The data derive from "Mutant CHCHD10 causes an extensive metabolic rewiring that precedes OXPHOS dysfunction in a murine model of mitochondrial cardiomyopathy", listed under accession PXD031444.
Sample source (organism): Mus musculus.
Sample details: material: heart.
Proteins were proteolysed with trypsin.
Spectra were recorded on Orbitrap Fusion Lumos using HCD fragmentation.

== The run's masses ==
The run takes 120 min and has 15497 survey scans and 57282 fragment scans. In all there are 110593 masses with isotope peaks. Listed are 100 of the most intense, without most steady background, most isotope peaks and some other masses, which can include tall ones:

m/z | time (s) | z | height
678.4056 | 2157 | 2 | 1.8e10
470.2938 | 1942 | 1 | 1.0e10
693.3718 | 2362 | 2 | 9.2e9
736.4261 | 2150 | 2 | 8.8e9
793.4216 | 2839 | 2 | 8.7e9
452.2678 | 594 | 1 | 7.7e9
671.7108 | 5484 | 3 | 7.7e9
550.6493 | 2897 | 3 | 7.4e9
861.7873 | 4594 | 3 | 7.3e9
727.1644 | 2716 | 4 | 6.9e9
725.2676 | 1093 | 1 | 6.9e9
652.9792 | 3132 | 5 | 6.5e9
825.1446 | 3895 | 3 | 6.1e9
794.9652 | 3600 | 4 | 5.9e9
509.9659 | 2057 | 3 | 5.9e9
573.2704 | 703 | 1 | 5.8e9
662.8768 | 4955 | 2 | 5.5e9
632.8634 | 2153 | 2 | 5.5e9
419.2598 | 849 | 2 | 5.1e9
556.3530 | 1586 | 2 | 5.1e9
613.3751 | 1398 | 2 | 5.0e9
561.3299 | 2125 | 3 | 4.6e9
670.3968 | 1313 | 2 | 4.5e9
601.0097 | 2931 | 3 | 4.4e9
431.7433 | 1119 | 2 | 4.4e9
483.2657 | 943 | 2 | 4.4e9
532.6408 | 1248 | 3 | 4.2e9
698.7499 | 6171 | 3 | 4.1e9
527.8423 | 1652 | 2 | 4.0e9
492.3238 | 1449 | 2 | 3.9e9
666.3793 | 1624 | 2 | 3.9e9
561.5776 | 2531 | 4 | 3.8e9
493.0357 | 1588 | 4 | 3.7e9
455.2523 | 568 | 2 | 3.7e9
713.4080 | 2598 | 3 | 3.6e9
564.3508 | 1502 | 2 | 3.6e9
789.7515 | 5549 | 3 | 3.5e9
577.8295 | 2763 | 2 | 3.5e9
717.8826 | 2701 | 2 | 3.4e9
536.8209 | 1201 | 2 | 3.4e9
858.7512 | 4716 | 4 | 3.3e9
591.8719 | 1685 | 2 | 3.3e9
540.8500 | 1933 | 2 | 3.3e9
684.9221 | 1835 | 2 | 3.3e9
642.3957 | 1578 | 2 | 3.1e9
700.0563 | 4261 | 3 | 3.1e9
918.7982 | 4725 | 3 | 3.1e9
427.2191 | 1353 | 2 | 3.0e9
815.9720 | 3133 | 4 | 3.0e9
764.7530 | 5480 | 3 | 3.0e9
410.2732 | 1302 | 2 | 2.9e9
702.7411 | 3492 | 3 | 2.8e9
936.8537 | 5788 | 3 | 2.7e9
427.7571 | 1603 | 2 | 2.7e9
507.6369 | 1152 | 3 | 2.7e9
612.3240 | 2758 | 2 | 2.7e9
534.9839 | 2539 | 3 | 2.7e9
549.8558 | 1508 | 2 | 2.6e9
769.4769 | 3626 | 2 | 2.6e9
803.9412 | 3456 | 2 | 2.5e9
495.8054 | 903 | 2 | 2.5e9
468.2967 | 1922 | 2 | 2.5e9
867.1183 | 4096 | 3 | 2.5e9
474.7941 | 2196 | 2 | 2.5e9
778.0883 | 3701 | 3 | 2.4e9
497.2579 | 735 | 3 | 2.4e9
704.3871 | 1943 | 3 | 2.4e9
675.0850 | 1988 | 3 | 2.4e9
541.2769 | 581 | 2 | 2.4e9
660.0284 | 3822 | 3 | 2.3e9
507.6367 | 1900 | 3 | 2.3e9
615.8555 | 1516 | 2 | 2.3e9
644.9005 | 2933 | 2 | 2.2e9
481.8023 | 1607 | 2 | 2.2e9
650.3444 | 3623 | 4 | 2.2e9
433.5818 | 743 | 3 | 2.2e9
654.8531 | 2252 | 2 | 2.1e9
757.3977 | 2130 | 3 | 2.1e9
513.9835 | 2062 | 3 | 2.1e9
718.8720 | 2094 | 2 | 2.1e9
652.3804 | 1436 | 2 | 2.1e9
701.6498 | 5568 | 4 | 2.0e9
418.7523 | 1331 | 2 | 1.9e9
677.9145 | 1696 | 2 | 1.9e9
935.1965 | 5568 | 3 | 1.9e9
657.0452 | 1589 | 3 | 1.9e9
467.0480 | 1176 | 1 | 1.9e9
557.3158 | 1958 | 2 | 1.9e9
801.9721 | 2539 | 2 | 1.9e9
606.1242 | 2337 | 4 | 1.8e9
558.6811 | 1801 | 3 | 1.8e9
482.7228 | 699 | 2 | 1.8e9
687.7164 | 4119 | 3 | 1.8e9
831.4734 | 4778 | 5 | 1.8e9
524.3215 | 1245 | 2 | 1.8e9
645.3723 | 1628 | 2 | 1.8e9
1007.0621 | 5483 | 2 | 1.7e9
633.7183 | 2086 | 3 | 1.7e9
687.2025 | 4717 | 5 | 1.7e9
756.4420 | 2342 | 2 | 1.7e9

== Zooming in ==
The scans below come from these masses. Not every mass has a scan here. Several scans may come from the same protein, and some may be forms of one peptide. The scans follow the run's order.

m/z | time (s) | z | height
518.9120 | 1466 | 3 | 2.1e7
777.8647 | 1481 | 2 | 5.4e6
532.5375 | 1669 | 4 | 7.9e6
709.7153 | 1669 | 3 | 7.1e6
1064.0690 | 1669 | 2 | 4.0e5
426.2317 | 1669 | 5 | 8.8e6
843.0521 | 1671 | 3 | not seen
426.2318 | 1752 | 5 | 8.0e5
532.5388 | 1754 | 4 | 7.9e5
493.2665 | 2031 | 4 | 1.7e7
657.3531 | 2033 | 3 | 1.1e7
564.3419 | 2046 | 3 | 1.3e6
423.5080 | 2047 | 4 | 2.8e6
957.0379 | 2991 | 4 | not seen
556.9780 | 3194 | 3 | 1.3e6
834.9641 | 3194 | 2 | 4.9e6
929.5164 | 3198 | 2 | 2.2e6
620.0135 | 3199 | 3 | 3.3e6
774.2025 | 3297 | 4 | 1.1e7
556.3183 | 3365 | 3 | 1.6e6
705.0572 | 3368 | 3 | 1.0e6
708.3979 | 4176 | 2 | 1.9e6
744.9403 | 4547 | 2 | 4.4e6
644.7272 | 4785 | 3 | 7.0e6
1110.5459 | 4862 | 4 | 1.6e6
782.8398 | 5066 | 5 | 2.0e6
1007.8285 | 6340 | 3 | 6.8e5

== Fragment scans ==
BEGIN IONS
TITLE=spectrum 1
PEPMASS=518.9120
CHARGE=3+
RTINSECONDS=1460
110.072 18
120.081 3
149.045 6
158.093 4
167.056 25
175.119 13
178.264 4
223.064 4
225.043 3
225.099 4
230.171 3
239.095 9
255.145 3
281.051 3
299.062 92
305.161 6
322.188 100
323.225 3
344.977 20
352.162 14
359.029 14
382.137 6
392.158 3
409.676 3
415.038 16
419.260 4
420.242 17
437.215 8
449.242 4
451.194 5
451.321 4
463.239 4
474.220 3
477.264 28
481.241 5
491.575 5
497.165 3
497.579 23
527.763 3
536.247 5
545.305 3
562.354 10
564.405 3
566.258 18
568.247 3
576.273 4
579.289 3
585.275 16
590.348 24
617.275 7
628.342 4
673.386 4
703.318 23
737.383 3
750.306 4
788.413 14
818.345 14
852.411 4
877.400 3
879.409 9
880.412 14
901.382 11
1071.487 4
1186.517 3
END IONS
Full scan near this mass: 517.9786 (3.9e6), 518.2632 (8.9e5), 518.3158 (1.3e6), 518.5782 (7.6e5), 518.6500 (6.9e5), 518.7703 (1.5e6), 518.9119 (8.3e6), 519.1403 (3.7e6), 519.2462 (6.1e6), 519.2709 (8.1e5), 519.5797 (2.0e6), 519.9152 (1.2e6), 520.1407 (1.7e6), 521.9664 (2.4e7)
Peak annotations: 110.072 H immonium | 120.081 F immonium | 158.093 y1-NH3 | 175.119 y1 | 305.161 y2-NH3 | 322.188 y2 | 352.162 y5^2+ | 382.137 internal DHE | 409.676 y6^2+ | 420.242 b1 | 437.215 y3 | 477.264 b2 | 497.165 internal DHED | 497.579 p-CH4SO^3+ | 536.247 y9-CH4SO^2+ | 562.354 a3 | 566.258 y4 | 568.247 y9^2+ | 590.348 b3 | 617.275 b8^2+ | 673.386 b4-CH4SO | 703.318 y5 | 737.383 b4 | 788.413 b5-CH4SO | 818.345 y6 | 852.411 b5 | 901.382 y7-CH4SO | 1071.487 y9-CH4SO
Possible peptides:
* (tmtpro)-N(deam)GLM(ox)DHEDFR | 0.99
From: Alpha-actinin-2 (Actn2, Q9JI91)

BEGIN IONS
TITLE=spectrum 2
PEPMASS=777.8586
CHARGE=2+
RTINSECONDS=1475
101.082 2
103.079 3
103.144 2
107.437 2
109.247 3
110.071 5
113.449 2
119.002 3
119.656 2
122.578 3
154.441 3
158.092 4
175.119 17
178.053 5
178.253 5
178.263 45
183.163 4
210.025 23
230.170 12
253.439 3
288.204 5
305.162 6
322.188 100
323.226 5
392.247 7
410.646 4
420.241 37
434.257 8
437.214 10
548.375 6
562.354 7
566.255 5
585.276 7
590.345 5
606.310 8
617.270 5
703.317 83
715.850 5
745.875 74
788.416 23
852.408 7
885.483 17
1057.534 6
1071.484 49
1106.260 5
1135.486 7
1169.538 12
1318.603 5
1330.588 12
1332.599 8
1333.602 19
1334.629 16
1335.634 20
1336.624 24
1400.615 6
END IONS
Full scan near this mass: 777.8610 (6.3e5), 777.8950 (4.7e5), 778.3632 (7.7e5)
Same neutral mass as scan 1, at another charge and at about the same time. Recurring here: that scan's b3, b5, b8^2+, y1, y2, y3, y4 and y5.
Peak annotations: 110.071 H immonium | 158.092 y1-NH3 | 175.119 y1 | 305.162 y2-NH3 | 322.188 y2 | 392.247 a1 | 420.241 b1 | 437.214 y3 | 562.354 a3 | 566.255 y4 | 590.345 b3 | 617.270 b8^2+ | 703.317 y5 | 788.416 b5-CH4SO | 852.408 b5 | 1071.484 y9-CH4SO | 1135.486 y9 | 1169.538 b8-CH4SO
Possible peptides:
* (tmtpro)-N(deam)GLM(ox)DHEDFR | 0.90
From: Alpha-actinin-2 (Actn2, Q9JI91)

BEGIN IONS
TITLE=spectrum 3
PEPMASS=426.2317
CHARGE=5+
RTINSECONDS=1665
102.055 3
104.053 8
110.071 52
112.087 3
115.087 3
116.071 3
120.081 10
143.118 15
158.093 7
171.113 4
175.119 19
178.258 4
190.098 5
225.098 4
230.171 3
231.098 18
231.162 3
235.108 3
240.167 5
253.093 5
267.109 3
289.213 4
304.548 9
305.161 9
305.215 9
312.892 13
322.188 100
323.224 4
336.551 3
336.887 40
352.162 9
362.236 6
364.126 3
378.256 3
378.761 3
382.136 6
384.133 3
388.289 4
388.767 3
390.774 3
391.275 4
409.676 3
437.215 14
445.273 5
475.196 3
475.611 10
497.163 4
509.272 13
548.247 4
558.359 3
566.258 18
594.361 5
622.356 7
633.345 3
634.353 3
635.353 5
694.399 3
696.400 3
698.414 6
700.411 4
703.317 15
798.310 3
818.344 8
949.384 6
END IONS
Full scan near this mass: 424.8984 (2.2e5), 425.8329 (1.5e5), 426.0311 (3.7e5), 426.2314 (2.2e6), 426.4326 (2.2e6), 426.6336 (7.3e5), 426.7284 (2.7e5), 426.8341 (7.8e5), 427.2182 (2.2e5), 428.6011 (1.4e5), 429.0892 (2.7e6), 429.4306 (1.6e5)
Relative to scan 1, this peptide measures about 572.41 Da heavier. The peaks in common include that scan's y1, y2, y3, y4, y5, y5^2+, y6 and y6^2+.
Peak annotations: 102.055 E immonium | 104.053 M immonium | 110.071 H immonium | 112.087 R-NH3 immonium | 120.081 F immonium | 143.118 internal GL-CO | 158.093 y1-NH3 | 171.113 internal GL | 175.119 y1 | 225.098 internal DH-CO | 231.162 b1^2+ | 235.108 y5^3+ | 253.093 internal DH | 267.109 internal HE | 305.161 y2-NH3 | 305.215 cleaved tag | 322.188 y2 | 336.887 b3^3+ | 352.162 y5^2+ | 364.126 internal DHE-H2O | 382.136 internal DHE | 384.133 internal MDH | 409.676 y6^2+ | 437.215 y3 | 475.196 y7^2+ | 475.611 b7^3+ | 497.163 internal DHED | 548.247 y4-H2O | 566.258 y4 | 703.317 y5 | 818.344 y6 | 949.384 y7
Possible peptides:
* (tmtpro)-RK(tmtpro)N(deam)GLMDHEDFR | 0.85
* (tmtpro)-R(cit)K(tmtpro)NGLMDHEDFR | 0.05
From: Alpha-actinin-2 (Actn2, Q9JI91)

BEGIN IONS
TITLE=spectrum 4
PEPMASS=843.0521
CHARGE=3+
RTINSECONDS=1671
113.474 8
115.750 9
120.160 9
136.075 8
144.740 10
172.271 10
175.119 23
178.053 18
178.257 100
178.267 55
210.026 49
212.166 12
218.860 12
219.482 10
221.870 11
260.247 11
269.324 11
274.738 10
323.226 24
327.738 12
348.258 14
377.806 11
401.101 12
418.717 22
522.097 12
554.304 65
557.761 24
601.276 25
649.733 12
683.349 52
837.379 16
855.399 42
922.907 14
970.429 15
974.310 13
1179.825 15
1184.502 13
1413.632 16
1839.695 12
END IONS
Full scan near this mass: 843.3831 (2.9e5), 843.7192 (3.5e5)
Peak annotations: 136.075 Y immonium | 175.119 y1 | 418.717 b4^2+ | 554.304 y5 | 557.761 b6^2+ | 601.276 b7^2+ | 683.349 y6 | 837.379 p-NH3^3+ | 855.399 y8 | 922.907 b13^2+ | 970.429 y9 | 1184.502 b7-NH3 | 1413.632 y13
Possible peptides:
* (tmtpro)-MREDYDSVEQDGDEPGPQR | 0.90
From: RNA-binding protein 8A (Rbm8a, Q9CWZ3)

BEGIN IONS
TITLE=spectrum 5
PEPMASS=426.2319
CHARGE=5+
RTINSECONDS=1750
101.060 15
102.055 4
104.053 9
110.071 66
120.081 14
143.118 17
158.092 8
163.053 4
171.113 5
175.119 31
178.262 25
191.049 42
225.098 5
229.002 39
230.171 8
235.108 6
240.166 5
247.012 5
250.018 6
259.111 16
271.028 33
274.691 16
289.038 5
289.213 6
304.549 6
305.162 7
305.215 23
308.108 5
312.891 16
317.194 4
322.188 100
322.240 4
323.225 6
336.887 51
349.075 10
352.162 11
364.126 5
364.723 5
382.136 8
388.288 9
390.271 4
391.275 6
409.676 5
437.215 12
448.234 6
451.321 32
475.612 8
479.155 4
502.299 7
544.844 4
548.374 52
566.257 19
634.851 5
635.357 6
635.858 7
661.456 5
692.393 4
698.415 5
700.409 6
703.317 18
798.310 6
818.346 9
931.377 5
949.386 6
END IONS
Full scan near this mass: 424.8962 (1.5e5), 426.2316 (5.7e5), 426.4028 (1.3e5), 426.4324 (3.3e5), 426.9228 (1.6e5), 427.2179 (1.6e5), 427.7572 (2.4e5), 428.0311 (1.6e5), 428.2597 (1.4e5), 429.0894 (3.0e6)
The same precursor as scan 3. Shared peaks include that scan's y3, y4, y5, y5^2+, y5^3+, y6, y6^2+ and y7.
Peak annotations: 102.055 E immonium | 104.053 M immonium | 110.071 H immonium | 120.081 F immonium | 143.118 internal GL-CO | 158.092 y1-NH3 | 171.113 internal GL | 175.119 y1 | 235.108 y5^3+ | 305.162 y2-NH3 | 305.215 cleaved tag | 322.188 y2 | 336.887 b3^3+ | 352.162 y5^2+ | 364.126 internal DHE-H2O | 382.136 internal DHE | 409.676 y6^2+ | 437.215 y3 | 475.612 b7^3+ | 566.257 y4 | 703.317 y5 | 818.346 y6 | 931.377 y7-H2O | 949.386 y7
Possible peptides:
* (tmtpro)-RK(tmtpro)N(deam)GLMDHEDFR | 0.90
From: Alpha-actinin-2 (Actn2, Q9JI91)

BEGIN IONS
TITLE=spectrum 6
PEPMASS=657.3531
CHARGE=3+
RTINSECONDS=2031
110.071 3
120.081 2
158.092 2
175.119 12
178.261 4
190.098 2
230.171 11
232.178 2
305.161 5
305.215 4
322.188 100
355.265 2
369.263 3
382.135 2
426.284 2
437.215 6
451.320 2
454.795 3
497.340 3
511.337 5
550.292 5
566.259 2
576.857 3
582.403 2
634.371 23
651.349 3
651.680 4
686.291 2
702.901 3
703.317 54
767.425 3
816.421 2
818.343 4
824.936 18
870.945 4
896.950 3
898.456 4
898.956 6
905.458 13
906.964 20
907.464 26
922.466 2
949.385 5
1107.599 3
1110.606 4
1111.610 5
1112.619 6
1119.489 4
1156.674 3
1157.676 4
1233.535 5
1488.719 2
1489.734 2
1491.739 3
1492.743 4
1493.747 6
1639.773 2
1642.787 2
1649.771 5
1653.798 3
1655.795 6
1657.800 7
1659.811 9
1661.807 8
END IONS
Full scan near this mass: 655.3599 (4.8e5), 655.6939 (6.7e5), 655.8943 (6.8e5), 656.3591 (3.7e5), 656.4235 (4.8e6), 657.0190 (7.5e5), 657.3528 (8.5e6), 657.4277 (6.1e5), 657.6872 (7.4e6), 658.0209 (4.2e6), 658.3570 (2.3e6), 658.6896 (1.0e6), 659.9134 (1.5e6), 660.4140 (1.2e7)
Relative to scan 3, the neutral mass is about 157.08 Da lighter. The peaks in common include scan 3's y1, y2, y3, y4, y5, y6 and y7.
Peak annotations: 110.071 H immonium | 120.081 F immonium | 158.092 y1-NH3 | 175.119 y1 | 305.161 y2-NH3 | 305.215 cleaved tag | 322.188 y2 | 369.263 b1^2+ | 382.135 internal DHE | 426.284 b2^2+ | 437.215 y3 | 454.795 b3^2+ | 511.337 b4^2+ | 566.259 y4 | 576.857 b5^2+ | 634.371 b6^2+ | 651.349 p-H2O^3+ | 651.680 p-NH3^3+ | 686.291 y5-NH3 | 702.901 b7^2+ | 703.317 y5 | 767.425 b8^2+ | 816.421 b9-NH3^2+ | 818.343 y6 | 824.936 b9^2+ | 949.385 y7 | 1119.489 y9 | 1233.535 y10
Possible peptides:
* (tmtpro)-K(tmtpro)NGLMDHEDFR | 0.99
From: Alpha-actinin-2 (Actn2, Q9JI91)

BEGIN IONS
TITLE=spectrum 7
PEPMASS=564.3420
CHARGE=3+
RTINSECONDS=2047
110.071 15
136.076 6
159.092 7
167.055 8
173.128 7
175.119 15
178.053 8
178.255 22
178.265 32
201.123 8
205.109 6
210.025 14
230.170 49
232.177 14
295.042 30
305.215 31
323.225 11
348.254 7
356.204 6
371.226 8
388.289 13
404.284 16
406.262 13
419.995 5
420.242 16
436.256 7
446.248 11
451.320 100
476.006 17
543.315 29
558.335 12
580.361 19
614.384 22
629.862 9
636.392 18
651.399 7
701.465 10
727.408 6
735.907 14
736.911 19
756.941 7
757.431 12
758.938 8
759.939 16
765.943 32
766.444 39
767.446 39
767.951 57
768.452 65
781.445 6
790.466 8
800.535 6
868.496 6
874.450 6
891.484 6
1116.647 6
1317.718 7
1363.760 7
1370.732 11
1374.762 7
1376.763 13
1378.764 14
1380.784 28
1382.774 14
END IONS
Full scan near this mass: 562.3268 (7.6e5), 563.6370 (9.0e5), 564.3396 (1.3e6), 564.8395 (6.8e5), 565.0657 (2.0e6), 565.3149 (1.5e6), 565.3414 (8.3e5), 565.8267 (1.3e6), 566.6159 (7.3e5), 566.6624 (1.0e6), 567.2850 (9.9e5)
Peak annotations: 110.071 H immonium | 305.215 cleaved tag | 420.242 b1 | 446.248 b5^2+ | 451.320 y1 | 558.335 p-H2O^3+ | 636.392 y8^2+ | 701.465 y3 | 800.535 y4 | 891.484 b5
Possible peptides:
* (tmtpro)-DSIRDVHIK(tmtpro) | 0.95
From: 5'-nucleotidase domain-containing protein 3 (Nt5dc3, Q3UHB1)

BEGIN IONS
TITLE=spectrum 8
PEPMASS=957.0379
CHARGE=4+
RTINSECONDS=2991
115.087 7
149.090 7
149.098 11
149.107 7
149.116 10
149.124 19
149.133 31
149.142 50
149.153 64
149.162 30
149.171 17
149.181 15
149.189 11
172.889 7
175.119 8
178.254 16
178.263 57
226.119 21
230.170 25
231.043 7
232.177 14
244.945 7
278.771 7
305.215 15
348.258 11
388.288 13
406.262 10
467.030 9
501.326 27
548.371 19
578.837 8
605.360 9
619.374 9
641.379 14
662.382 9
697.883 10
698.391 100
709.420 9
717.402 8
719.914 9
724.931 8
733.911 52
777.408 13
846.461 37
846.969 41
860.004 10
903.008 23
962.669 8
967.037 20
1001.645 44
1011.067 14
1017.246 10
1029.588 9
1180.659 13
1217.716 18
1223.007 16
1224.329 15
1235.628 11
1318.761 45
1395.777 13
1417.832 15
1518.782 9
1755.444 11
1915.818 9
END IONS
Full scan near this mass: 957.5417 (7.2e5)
Peak annotations: 226.119 internal PQ | 305.215 cleaved tag | 406.262 b1 | 501.326 y6^2+ | 548.371 y2 | 605.360 b5^2+ | 619.374 internal DK(tmtpro)A | 662.382 b3 | 698.391 b7^2+ | 709.420 y10^2+ | 733.911 b8^2+ | 777.408 b4 | 846.461 b10^2+ | 846.969 b10^2+ isotope | 860.004 y13^2+ | 903.008 b11^2+ | 967.037 b12^2+ | 1001.645 y6 | 1011.067 y16^2+ | 1217.716 y8 | 1318.761 y9 | 1395.777 b7 | 1417.832 y10
Possible peptides:
* (tmtpro)-TQQDK(tmtpro)ADAPQIQSSTSLVTSEPVTRPK(tmtpro) | 0.99
From: Friend virus susceptibility protein 1 (Fv1, P70213)

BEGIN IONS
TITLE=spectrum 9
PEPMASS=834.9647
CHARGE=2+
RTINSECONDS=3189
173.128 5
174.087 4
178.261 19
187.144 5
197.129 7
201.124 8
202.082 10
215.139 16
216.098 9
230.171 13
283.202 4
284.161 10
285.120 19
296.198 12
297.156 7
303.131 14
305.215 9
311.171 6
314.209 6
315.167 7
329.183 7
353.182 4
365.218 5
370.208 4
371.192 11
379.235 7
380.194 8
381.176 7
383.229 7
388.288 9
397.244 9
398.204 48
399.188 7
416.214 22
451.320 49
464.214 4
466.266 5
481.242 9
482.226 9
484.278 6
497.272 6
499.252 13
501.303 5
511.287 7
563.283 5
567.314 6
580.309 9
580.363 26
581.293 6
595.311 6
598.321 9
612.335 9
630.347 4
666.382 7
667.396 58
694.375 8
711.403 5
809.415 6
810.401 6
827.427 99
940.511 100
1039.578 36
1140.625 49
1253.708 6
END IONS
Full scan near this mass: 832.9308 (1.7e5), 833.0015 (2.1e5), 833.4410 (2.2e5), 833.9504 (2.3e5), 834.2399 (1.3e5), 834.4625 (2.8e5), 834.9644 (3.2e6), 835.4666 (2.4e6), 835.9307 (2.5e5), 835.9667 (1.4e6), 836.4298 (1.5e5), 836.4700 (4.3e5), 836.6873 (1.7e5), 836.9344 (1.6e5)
Peak annotations: 173.128 internal SL-CO | 174.087 internal NS-CO | 187.144 a2 | 197.129 b2-H2O | 201.124 internal SL | 202.082 internal NS | 215.139 b2 | 216.098 internal TN | 285.120 internal TNS-H2O | 296.198 internal LTV-H2O | 297.156 internal NSL-H2O | 303.131 internal TNS | 305.215 cleaved tag | 311.171 b3-H2O | 314.209 internal LTV | 315.167 internal NSL | 329.183 b3 | 398.204 b4-H2O | 399.188 b4-NH3 | 416.214 b4 | 451.320 y1 | 511.287 b5-H2O | 580.363 y2 | 612.335 b6-H2O | 630.347 b6 | 667.396 y3 | 711.403 b7-H2O | 809.415 y4-H2O | 810.401 y4-NH3 | 827.427 y4 | 940.511 y5 | 1039.578 y6 | 1140.625 y7 | 1253.708 y8
Possible peptides:
* ITNSLTVLC(cam)SEK(tmtpro) | 0.99
From: Eukaryotic translation initiation factor 3 subunit J-A (Eif3j1, Q3UGC7) (or a close relative)

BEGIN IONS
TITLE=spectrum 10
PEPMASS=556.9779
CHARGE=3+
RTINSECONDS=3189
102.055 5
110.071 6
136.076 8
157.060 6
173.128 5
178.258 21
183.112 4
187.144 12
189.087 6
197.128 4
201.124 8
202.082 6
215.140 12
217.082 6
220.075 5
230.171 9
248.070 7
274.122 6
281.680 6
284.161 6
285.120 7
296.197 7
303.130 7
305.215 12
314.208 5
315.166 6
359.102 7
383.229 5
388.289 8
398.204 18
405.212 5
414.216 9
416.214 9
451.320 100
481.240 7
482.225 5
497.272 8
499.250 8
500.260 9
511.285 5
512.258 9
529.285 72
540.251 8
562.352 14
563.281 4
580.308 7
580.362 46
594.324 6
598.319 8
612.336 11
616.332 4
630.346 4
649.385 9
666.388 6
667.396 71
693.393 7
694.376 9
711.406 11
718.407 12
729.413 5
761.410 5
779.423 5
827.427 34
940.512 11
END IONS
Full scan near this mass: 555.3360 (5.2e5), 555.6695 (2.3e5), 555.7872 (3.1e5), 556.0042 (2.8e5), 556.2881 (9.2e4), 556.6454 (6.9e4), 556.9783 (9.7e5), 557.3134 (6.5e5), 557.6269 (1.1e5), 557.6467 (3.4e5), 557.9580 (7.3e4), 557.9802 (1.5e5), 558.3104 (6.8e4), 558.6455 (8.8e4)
Same neutral mass as scan 9, in a different charge state and at about the same time. Recurring here: that scan's b2, b4, b6, y1, y2, y3, y4 and y5.
Peak annotations: 102.055 E immonium | 173.128 internal SL-CO | 183.112 internal SL-H2O | 187.144 a2 | 189.087 internal SE-CO | 197.128 b2-H2O | 201.124 internal SL | 202.082 internal NS | 215.140 b2 | 217.082 internal SE | 220.075 internal C(cam)S-CO | 248.070 internal C(cam)S | 274.122 internal LC(cam) | 281.680 y2-H2O^2+ | 285.120 internal TNS-H2O | 296.197 internal LTV-H2O | 303.130 internal TNS | 305.215 cleaved tag | 314.208 internal LTV | 315.166 internal NSL | 398.204 b4-H2O | 405.212 y4-H2O^2+ | 414.216 y4^2+ | 416.214 b4 | 451.320 y1 | 511.285 b5-H2O | 562.352 y2-H2O | 580.362 y2 | 612.336 b6-H2O | 630.346 b6 | 649.385 y3-H2O | 667.396 y3 | 711.406 b7-H2O | 729.413 b7 | 827.427 y4 | 940.512 y5
Possible peptides:
* ITNSLTVLC(cam)SEK(tmtpro) | 0.99
From: Eukaryotic translation initiation factor 3 subunit J-A (Eif3j1, Q3UGC7) (or a close relative)

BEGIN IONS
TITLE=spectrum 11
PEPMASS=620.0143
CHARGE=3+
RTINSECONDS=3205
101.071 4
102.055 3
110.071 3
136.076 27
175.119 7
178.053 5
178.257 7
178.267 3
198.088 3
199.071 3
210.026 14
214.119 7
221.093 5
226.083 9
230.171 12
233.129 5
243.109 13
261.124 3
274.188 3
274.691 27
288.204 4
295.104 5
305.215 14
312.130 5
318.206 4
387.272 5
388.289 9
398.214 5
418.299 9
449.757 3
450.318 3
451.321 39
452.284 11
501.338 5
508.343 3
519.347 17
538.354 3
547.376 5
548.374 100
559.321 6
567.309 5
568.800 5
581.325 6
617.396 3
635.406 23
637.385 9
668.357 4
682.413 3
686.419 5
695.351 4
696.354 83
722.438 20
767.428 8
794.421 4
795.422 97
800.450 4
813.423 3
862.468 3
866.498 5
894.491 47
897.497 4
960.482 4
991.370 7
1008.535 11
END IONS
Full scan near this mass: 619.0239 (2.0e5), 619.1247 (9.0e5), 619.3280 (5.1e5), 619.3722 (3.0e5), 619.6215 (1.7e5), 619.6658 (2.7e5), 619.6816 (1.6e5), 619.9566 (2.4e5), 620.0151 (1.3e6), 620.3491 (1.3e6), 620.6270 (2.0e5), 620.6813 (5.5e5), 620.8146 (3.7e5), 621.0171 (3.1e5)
Peak annotations: 101.071 Q immonium | 102.055 E immonium | 214.119 internal VN | 243.109 internal NQ | 274.691 y2^2+ | 305.215 cleaved tag | 318.206 y3^2+ | 451.321 y1 | 452.284 b1 | 548.374 y2 | 581.325 b2 | 617.396 y3-H2O | 635.406 y3 | 668.357 a3 | 696.354 b3 | 722.438 y4 | 767.428 a4 | 795.422 b4 | 866.498 a5 | 894.491 b5 | 1008.535 b6
Possible peptides:
* (tmtpro)-FEDVVNQSSPK(tmtpro) | 0.99
From: Nucleolysin TIAR (Tial1, P70318)

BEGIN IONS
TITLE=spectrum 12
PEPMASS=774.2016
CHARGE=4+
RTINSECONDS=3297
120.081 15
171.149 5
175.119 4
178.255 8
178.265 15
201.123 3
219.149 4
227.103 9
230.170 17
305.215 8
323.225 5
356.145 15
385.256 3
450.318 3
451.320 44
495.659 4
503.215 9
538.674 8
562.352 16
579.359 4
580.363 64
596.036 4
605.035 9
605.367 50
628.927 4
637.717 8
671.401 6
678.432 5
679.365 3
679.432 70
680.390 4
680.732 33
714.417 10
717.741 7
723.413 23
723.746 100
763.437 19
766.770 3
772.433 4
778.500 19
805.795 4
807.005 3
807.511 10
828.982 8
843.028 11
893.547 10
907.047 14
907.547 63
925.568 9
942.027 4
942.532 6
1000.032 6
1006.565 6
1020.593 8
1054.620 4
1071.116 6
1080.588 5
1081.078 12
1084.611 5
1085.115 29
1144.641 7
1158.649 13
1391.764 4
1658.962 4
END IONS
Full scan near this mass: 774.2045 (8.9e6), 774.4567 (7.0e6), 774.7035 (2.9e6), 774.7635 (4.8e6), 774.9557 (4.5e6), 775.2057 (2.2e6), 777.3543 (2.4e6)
Peak annotations: 120.081 F immonium | 227.103 internal EP | 305.215 cleaved tag | 356.145 internal EPE | 451.320 y1 | 495.659 b5^3+ | 503.215 internal PEEF | 538.674 b6^3+ | 562.352 b7^3+ | 580.363 y2 | 605.367 b8^3+ | 628.927 b3^2+ | 637.717 b9^3+ | 679.432 y3 | 680.732 b10^3+ | 723.746 b11^3+ | 778.500 y4 | 805.795 b13^3+ | 807.511 b6^2+ | 843.028 b7^2+ | 907.547 b8^2+ | 925.568 y5 | 1020.593 b10^2+ | 1054.620 y6 | 1085.115 b11^2+ | 1158.649 b12^2+
Possible peptides:
* (tmtpro)-SK(tmtpro)K(tmtpro)VEEAEPEEFVVEK(tmtpro) | 0.99
From: Chromobox protein homolog 3 (Cbx3, P23198)

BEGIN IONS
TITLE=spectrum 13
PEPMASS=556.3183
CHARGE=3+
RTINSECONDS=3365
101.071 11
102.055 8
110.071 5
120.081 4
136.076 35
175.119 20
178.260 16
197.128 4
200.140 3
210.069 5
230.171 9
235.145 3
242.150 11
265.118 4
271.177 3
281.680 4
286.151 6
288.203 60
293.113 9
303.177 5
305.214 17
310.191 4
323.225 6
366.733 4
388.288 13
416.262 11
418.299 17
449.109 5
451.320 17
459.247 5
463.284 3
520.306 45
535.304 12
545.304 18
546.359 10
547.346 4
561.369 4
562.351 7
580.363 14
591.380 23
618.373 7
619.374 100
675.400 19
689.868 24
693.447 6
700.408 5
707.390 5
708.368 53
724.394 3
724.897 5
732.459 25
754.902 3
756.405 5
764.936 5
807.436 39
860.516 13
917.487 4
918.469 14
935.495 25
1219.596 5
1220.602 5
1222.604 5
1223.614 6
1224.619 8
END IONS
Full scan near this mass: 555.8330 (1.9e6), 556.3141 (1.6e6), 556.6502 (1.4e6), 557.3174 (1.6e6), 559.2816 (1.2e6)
Peak annotations: 101.071 Q immonium | 102.055 E immonium | 136.076 Y immonium | 175.119 y1 | 242.150 internal IQ | 265.118 internal YE-CO | 286.151 y2-NH3 | 293.113 internal YE | 303.177 y2 | 305.214 cleaved tag | 416.262 y3 | 459.247 y7-H2O^2+ | 463.284 b2 | 520.306 b3 | 545.304 y4 | 591.380 a4 | 619.374 b4 | 708.368 y5 | 732.459 b5 | 807.436 y6 | 860.516 b6 | 917.487 y7-H2O | 918.469 y7-NH3 | 935.495 y7
Possible peptides:
* (tmtpro)-GTGVIQVYEIQR | 0.99
From: Dynein axonemal assembly factor 10 (Dnaaf10, Q8BGF3)

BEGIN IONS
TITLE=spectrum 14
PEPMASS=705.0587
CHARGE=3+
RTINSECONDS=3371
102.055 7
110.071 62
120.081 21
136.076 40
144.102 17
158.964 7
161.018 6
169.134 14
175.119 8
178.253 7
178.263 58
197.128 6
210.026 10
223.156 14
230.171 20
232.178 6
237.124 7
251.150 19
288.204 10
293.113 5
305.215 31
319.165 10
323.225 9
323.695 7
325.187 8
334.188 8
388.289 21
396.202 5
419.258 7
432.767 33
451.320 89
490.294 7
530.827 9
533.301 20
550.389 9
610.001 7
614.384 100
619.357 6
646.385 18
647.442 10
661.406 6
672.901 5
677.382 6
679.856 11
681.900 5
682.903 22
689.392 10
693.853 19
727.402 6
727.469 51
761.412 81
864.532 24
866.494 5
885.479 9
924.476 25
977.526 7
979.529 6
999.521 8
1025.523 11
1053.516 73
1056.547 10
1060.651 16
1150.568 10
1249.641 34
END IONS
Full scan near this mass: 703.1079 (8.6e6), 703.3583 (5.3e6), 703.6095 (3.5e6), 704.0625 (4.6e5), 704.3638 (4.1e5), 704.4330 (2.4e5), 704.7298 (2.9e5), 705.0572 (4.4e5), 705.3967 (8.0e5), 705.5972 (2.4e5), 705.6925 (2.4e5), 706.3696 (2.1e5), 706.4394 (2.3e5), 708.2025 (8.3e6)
Peak annotations: 102.055 E immonium | 110.071 H immonium | 136.076 Y immonium | 169.134 internal PV-CO | 197.128 internal PV | 223.156 internal HL-CO | 251.150 internal HL | 293.113 internal YE | 305.215 cleaved tag | 334.188 internal PVH | 419.258 b1 | 432.767 y4^2+ | 451.320 y1 | 530.827 y6^2+ | 533.301 b2 | 614.384 y2 | 646.385 b3 | 693.853 b9^2+ | 727.469 y3 | 761.412 b4 | 864.532 y4 | 924.476 b5 | 1025.523 a6 | 1053.516 b6 | 1060.651 y6 | 1150.568 b7 | 1249.641 b8
Possible peptides:
* (tmtpro)-NNIDYEPVHLYK(tmtpro) | 0.99
From: 5'-nucleotidase domain-containing protein 3 (Nt5dc3, Q3UHB1)

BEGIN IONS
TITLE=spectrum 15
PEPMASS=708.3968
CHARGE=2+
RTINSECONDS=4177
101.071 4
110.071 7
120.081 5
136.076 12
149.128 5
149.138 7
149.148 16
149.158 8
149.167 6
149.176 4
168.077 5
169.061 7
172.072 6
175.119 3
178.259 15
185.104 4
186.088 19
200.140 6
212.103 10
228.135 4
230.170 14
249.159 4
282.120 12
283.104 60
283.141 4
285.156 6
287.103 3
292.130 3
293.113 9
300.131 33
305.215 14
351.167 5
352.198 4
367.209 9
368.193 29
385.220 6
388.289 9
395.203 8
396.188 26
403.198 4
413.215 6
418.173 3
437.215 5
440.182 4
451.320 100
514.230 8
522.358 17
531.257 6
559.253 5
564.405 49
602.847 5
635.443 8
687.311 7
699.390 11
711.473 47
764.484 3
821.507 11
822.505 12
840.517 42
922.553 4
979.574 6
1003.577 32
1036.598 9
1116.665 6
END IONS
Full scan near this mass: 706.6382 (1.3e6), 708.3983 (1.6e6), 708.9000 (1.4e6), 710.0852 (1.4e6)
Peak annotations: 101.071 a1 | 120.081 F immonium | 136.076 Y immonium | 168.077 b2-H2O | 169.061 b2-NH3 | 172.072 internal GN | 186.088 b2 | 200.140 internal NL-CO | 228.135 internal NL | 282.120 b3-H2O | 283.104 b3-NH3 | 285.156 internal GNL | 293.113 internal YE | 300.131 b3 | 305.215 cleaved tag | 385.220 a4 | 395.203 b4-H2O | 396.188 b4-NH3 | 413.215 b4 | 440.182 internal YEF | 451.320 y1 | 559.253 b5-NH3 | 564.405 y2 | 687.311 b6-H2O | 699.390 p-H2O^2+ | 711.473 y3 | 822.505 y4-H2O | 840.517 y4 | 1003.577 y5 | 1116.665 y6
Possible peptides:
* QGNLYEFLK(tmtpro) | 0.99
From: 5'-nucleotidase domain-containing protein 3 (Nt5dc3, Q3UHB1)

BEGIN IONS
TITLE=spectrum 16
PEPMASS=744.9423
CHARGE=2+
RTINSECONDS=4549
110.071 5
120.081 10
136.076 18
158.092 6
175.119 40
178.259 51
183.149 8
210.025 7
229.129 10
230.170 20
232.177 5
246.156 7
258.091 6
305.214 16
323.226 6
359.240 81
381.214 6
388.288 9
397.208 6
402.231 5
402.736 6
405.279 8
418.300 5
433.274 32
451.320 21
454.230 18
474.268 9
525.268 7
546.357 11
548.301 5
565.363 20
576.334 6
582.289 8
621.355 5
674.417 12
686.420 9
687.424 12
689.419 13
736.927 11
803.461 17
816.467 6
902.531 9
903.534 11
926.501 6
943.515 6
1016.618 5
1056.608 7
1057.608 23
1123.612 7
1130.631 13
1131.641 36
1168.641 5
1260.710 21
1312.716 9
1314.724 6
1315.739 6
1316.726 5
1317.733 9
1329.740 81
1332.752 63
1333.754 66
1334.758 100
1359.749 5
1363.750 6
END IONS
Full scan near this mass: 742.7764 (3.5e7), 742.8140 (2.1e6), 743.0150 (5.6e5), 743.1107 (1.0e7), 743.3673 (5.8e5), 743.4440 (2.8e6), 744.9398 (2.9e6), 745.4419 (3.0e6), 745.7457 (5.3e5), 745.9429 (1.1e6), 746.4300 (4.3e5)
Peak annotations: 158.092 y1-NH3 | 175.119 y1 | 229.129 y2-NH3 | 246.156 y2 | 305.214 cleaved tag | 359.240 y3 | 405.279 a1 | 433.274 b1 | 474.268 y4 | 546.357 b2 | 674.417 b3 | 686.420 y6 | 803.461 b4 | 902.531 b5 | 926.501 y8-NH3 | 943.515 y8 | 1056.608 y9 | 1130.631 b7
Possible peptides:
* (tmtpro)-QLQEVLDIAR | 0.99
From: Inositol hexakisphosphate and diphosphoinositol-pentakisphosphate kinase 2 (Ppip5k2, Q6ZQB6)

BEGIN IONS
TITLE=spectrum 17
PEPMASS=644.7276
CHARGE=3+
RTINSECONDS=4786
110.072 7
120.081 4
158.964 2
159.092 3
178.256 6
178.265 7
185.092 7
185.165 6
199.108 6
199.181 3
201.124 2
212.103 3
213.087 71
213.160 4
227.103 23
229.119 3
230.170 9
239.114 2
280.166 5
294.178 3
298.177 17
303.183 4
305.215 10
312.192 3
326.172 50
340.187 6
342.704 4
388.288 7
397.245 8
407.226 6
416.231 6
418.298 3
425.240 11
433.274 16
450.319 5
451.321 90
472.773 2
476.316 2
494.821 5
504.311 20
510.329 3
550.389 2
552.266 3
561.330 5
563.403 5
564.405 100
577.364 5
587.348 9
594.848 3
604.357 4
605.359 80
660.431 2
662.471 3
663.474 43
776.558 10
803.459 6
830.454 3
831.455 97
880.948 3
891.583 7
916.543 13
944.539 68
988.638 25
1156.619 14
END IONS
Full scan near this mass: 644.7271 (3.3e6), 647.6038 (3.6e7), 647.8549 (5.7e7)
Peak annotations: 185.092 internal PD-CO | 185.165 internal IV-CO | 199.108 internal TP | 201.124 internal DI-CO | 213.087 internal PD | 213.160 internal IV | 227.103 internal PE | 229.119 internal DI | 305.215 cleaved tag | 326.172 internal IPD | 340.187 internal PEI | 425.240 internal PDIV | 433.274 b1 | 451.321 y1 | 476.316 a2 | 494.821 y6^2+ | 504.311 b2 | 552.266 internal PEIPD | 564.405 y2 | 577.364 a3 | 587.348 b3-H2O | 605.359 b3 | 663.474 y3 | 776.558 y4 | 803.459 a5 | 831.455 b5 | 891.583 y5 | 916.543 a6 | 944.539 b6 | 988.638 y6 | 1156.619 b8
Possible peptides:
* (tmtpro)-QATPEIPDIVLK(tmtpro) | 0.99
From: Transport and Golgi organization protein 1 homolog (Mia3, Q8BI84)

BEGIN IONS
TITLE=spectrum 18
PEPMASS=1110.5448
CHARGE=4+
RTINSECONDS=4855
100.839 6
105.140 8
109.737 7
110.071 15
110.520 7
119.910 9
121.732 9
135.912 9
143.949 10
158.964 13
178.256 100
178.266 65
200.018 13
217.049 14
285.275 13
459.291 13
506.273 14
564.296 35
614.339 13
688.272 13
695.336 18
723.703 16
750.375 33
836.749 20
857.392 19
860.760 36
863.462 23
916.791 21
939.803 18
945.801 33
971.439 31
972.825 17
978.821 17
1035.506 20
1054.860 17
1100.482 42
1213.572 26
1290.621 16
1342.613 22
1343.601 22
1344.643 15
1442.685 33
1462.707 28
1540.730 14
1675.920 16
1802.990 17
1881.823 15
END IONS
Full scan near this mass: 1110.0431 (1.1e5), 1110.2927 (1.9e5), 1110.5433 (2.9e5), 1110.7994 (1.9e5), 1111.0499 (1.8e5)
Peak annotations: -
Possible peptides: no confident match

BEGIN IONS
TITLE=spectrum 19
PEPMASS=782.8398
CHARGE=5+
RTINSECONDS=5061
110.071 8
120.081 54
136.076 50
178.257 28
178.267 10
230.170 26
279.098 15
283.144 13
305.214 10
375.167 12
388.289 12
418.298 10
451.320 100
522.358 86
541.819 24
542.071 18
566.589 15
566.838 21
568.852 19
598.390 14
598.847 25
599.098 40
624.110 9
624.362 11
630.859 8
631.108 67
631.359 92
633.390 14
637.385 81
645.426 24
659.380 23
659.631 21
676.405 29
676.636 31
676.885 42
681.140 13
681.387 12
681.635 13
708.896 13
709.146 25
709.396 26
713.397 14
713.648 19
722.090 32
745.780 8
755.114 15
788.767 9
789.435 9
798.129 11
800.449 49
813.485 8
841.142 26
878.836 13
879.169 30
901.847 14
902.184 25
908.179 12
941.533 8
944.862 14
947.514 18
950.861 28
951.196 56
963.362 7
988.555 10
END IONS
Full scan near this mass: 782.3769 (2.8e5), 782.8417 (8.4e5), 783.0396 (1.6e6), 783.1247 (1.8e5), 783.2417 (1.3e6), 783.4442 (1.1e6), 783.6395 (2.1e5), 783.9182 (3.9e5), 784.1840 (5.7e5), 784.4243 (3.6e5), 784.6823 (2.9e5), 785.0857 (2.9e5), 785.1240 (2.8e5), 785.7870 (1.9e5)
Peak annotations: 110.071 H immonium | 120.081 F immonium | 136.076 Y immonium | 279.098 internal YD | 305.214 cleaved tag | 418.298 b1 | 451.320 y1 | 522.358 y2 | 568.852 b5^2+ | 633.390 b9^3+ | 637.385 y3 | 676.405 b10^3+ | 722.090 b11^3+ | 755.114 b12^3+ | 798.129 b13^3+ | 800.449 y4 | 841.142 b14^3+ | 878.836 b15^3+ | 879.169 b15^3+ isotope | 947.514 y5 | 950.861 b17^3+ | 951.196 b17^3+ isotope | 988.555 b18^3+
Possible peptides:
* (tmtpro)-INGK(tmtpro)DSIEK(tmtpro)EHVEEISELFYDAK(tmtpro) | 0.99
From: RuvB-like 1 (Ruvbl1, P60122)

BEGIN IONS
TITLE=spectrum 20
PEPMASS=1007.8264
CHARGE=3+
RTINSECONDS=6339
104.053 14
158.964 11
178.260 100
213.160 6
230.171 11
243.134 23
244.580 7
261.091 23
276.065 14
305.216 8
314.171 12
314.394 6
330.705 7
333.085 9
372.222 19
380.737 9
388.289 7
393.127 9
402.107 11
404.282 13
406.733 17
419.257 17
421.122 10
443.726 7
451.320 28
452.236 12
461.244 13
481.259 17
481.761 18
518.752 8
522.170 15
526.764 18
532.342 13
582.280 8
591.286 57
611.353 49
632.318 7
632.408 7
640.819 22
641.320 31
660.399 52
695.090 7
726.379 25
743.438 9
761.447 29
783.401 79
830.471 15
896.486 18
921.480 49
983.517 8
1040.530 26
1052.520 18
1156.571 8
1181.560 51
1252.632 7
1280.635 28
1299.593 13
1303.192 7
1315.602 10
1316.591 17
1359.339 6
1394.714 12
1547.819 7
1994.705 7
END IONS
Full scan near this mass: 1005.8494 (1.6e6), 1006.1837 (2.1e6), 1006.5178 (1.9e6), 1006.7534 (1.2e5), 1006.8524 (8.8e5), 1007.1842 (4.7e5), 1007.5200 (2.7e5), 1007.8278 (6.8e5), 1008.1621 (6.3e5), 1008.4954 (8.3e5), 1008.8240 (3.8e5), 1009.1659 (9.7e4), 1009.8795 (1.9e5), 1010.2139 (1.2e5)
Peak annotations: 104.053 M immonium | 213.160 internal VL | 243.134 internal LE | 261.091 internal ME | 276.065 internal C(cam)D | 305.216 cleaved tag | 314.171 internal LEA | 333.085 internal C(cam)DG | 393.127 internal TC(cam)M | 419.257 b1 | 421.122 internal C(cam)ME | 451.320 y1 | 522.170 internal TC(cam)ME | 532.342 b2 | 611.353 y2 | 632.408 a3 | 660.399 b3 | 726.379 y3 | 743.438 b4-H2O | 761.447 b4 | 783.401 y4 | 896.486 y5 | 921.480 b5 | 983.517 y6 | 1040.530 y7 | 1052.520 b6 | 1181.560 b7 | 1252.632 a8 | 1280.635 b8 | 1315.602 y9
Possible peptides:
* (tmtpro)-NLQTC(cam)MEVLEALC(cam)DGSLGDC(cam)K(tmtpro) | 0.99
From: N-alpha-acetyltransferase 15, NatA auxiliary subunit (Naa15, Q80UM3)

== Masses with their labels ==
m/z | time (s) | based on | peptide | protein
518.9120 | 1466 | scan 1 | (tmtpro)-N(deam)GLM(ox)DHEDFR | Actn2
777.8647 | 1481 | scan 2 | (tmtpro)-N(deam)GLM(ox)DHEDFR | Actn2
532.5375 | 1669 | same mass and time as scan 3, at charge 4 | (tmtpro)-RK(tmtpro)N(deam)GLMDHEDFR (site uncertain) | Actn2
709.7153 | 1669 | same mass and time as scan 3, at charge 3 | (tmtpro)-RK(tmtpro)N(deam)GLMDHEDFR (site uncertain) | Actn2
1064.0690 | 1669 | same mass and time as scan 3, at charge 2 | (tmtpro)-RK(tmtpro)N(deam)GLMDHEDFR (site uncertain) | Actn2
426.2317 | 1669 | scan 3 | (tmtpro)-RK(tmtpro)N(deam)GLMDHEDFR (site uncertain) | Actn2
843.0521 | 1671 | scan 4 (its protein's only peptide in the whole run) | (tmtpro)-MREDYDSVEQDGDEPGPQR | Rbm8a (rests on one peptide)
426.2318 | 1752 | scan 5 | (tmtpro)-RK(tmtpro)N(deam)GLMDHEDFR | Actn2
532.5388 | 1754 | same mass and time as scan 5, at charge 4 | (tmtpro)-RK(tmtpro)N(deam)GLMDHEDFR | Actn2
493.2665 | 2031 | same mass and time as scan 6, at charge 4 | (tmtpro)-K(tmtpro)NGLMDHEDFR | Actn2
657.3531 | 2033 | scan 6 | (tmtpro)-K(tmtpro)NGLMDHEDFR | Actn2
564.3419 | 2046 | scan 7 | (tmtpro)-DSIRDVHIK(tmtpro) | Nt5dc3
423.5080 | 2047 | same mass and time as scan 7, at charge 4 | (tmtpro)-DSIRDVHIK(tmtpro) | Nt5dc3
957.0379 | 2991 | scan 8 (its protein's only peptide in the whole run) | (tmtpro)-TQQDK(tmtpro)ADAPQIQSSTSLVTSEPVTRPK(tmtpro) | Fv1 (rests on one peptide)
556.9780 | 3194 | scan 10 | ITNSLTVLC(cam)SEK(tmtpro) | Eif3j1 (or a close relative)
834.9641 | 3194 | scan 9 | ITNSLTVLC(cam)SEK(tmtpro) | Eif3j1 (or a close relative)
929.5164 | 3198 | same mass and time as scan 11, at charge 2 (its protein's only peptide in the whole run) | (tmtpro)-FEDVVNQSSPK(tmtpro) | Tial1 (rests on one peptide)
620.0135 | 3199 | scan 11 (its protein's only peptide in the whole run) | (tmtpro)-FEDVVNQSSPK(tmtpro) | Tial1 (rests on one peptide)
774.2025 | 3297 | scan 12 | (tmtpro)-SK(tmtpro)K(tmtpro)VEEAEPEEFVVEK(tmtpro) | Cbx3
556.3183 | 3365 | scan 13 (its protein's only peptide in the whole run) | (tmtpro)-GTGVIQVYEIQR | Dnaaf10 (rests on one peptide)
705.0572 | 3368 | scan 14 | (tmtpro)-NNIDYEPVHLYK(tmtpro) | Nt5dc3
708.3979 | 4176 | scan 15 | QGNLYEFLK(tmtpro) | Nt5dc3
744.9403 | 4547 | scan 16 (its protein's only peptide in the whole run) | (tmtpro)-QLQEVLDIAR | Ppip5k2 (rests on one peptide)
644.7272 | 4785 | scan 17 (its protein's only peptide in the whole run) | (tmtpro)-QATPEIPDIVLK(tmtpro) | Mia3 (rests on one peptide)
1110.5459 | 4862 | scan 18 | unassigned | -
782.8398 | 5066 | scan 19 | (tmtpro)-INGK(tmtpro)DSIEK(tmtpro)EHVEEISELFYDAK(tmtpro) | Ruvbl1
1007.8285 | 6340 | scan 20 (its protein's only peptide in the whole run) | (tmtpro)-NLQTC(cam)MEVLEALC(cam)DGSLGDC(cam)K(tmtpro) | Naa15 (rests on one peptide)

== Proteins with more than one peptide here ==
- Scans 1, 2, 3, 5 and 6: 3 peptides of Alpha-actinin-2 (Actn2, Q9JI91). These scans cover residues 768-779 of its 894 residues.
- Scans 7, 14 and 15: 3 peptides of 5'-nucleotidase domain-containing protein 3 (Nt5dc3, Q3UHB1). These scans cover residues 235-246, 250-258 and 365-373 of its 546 residues.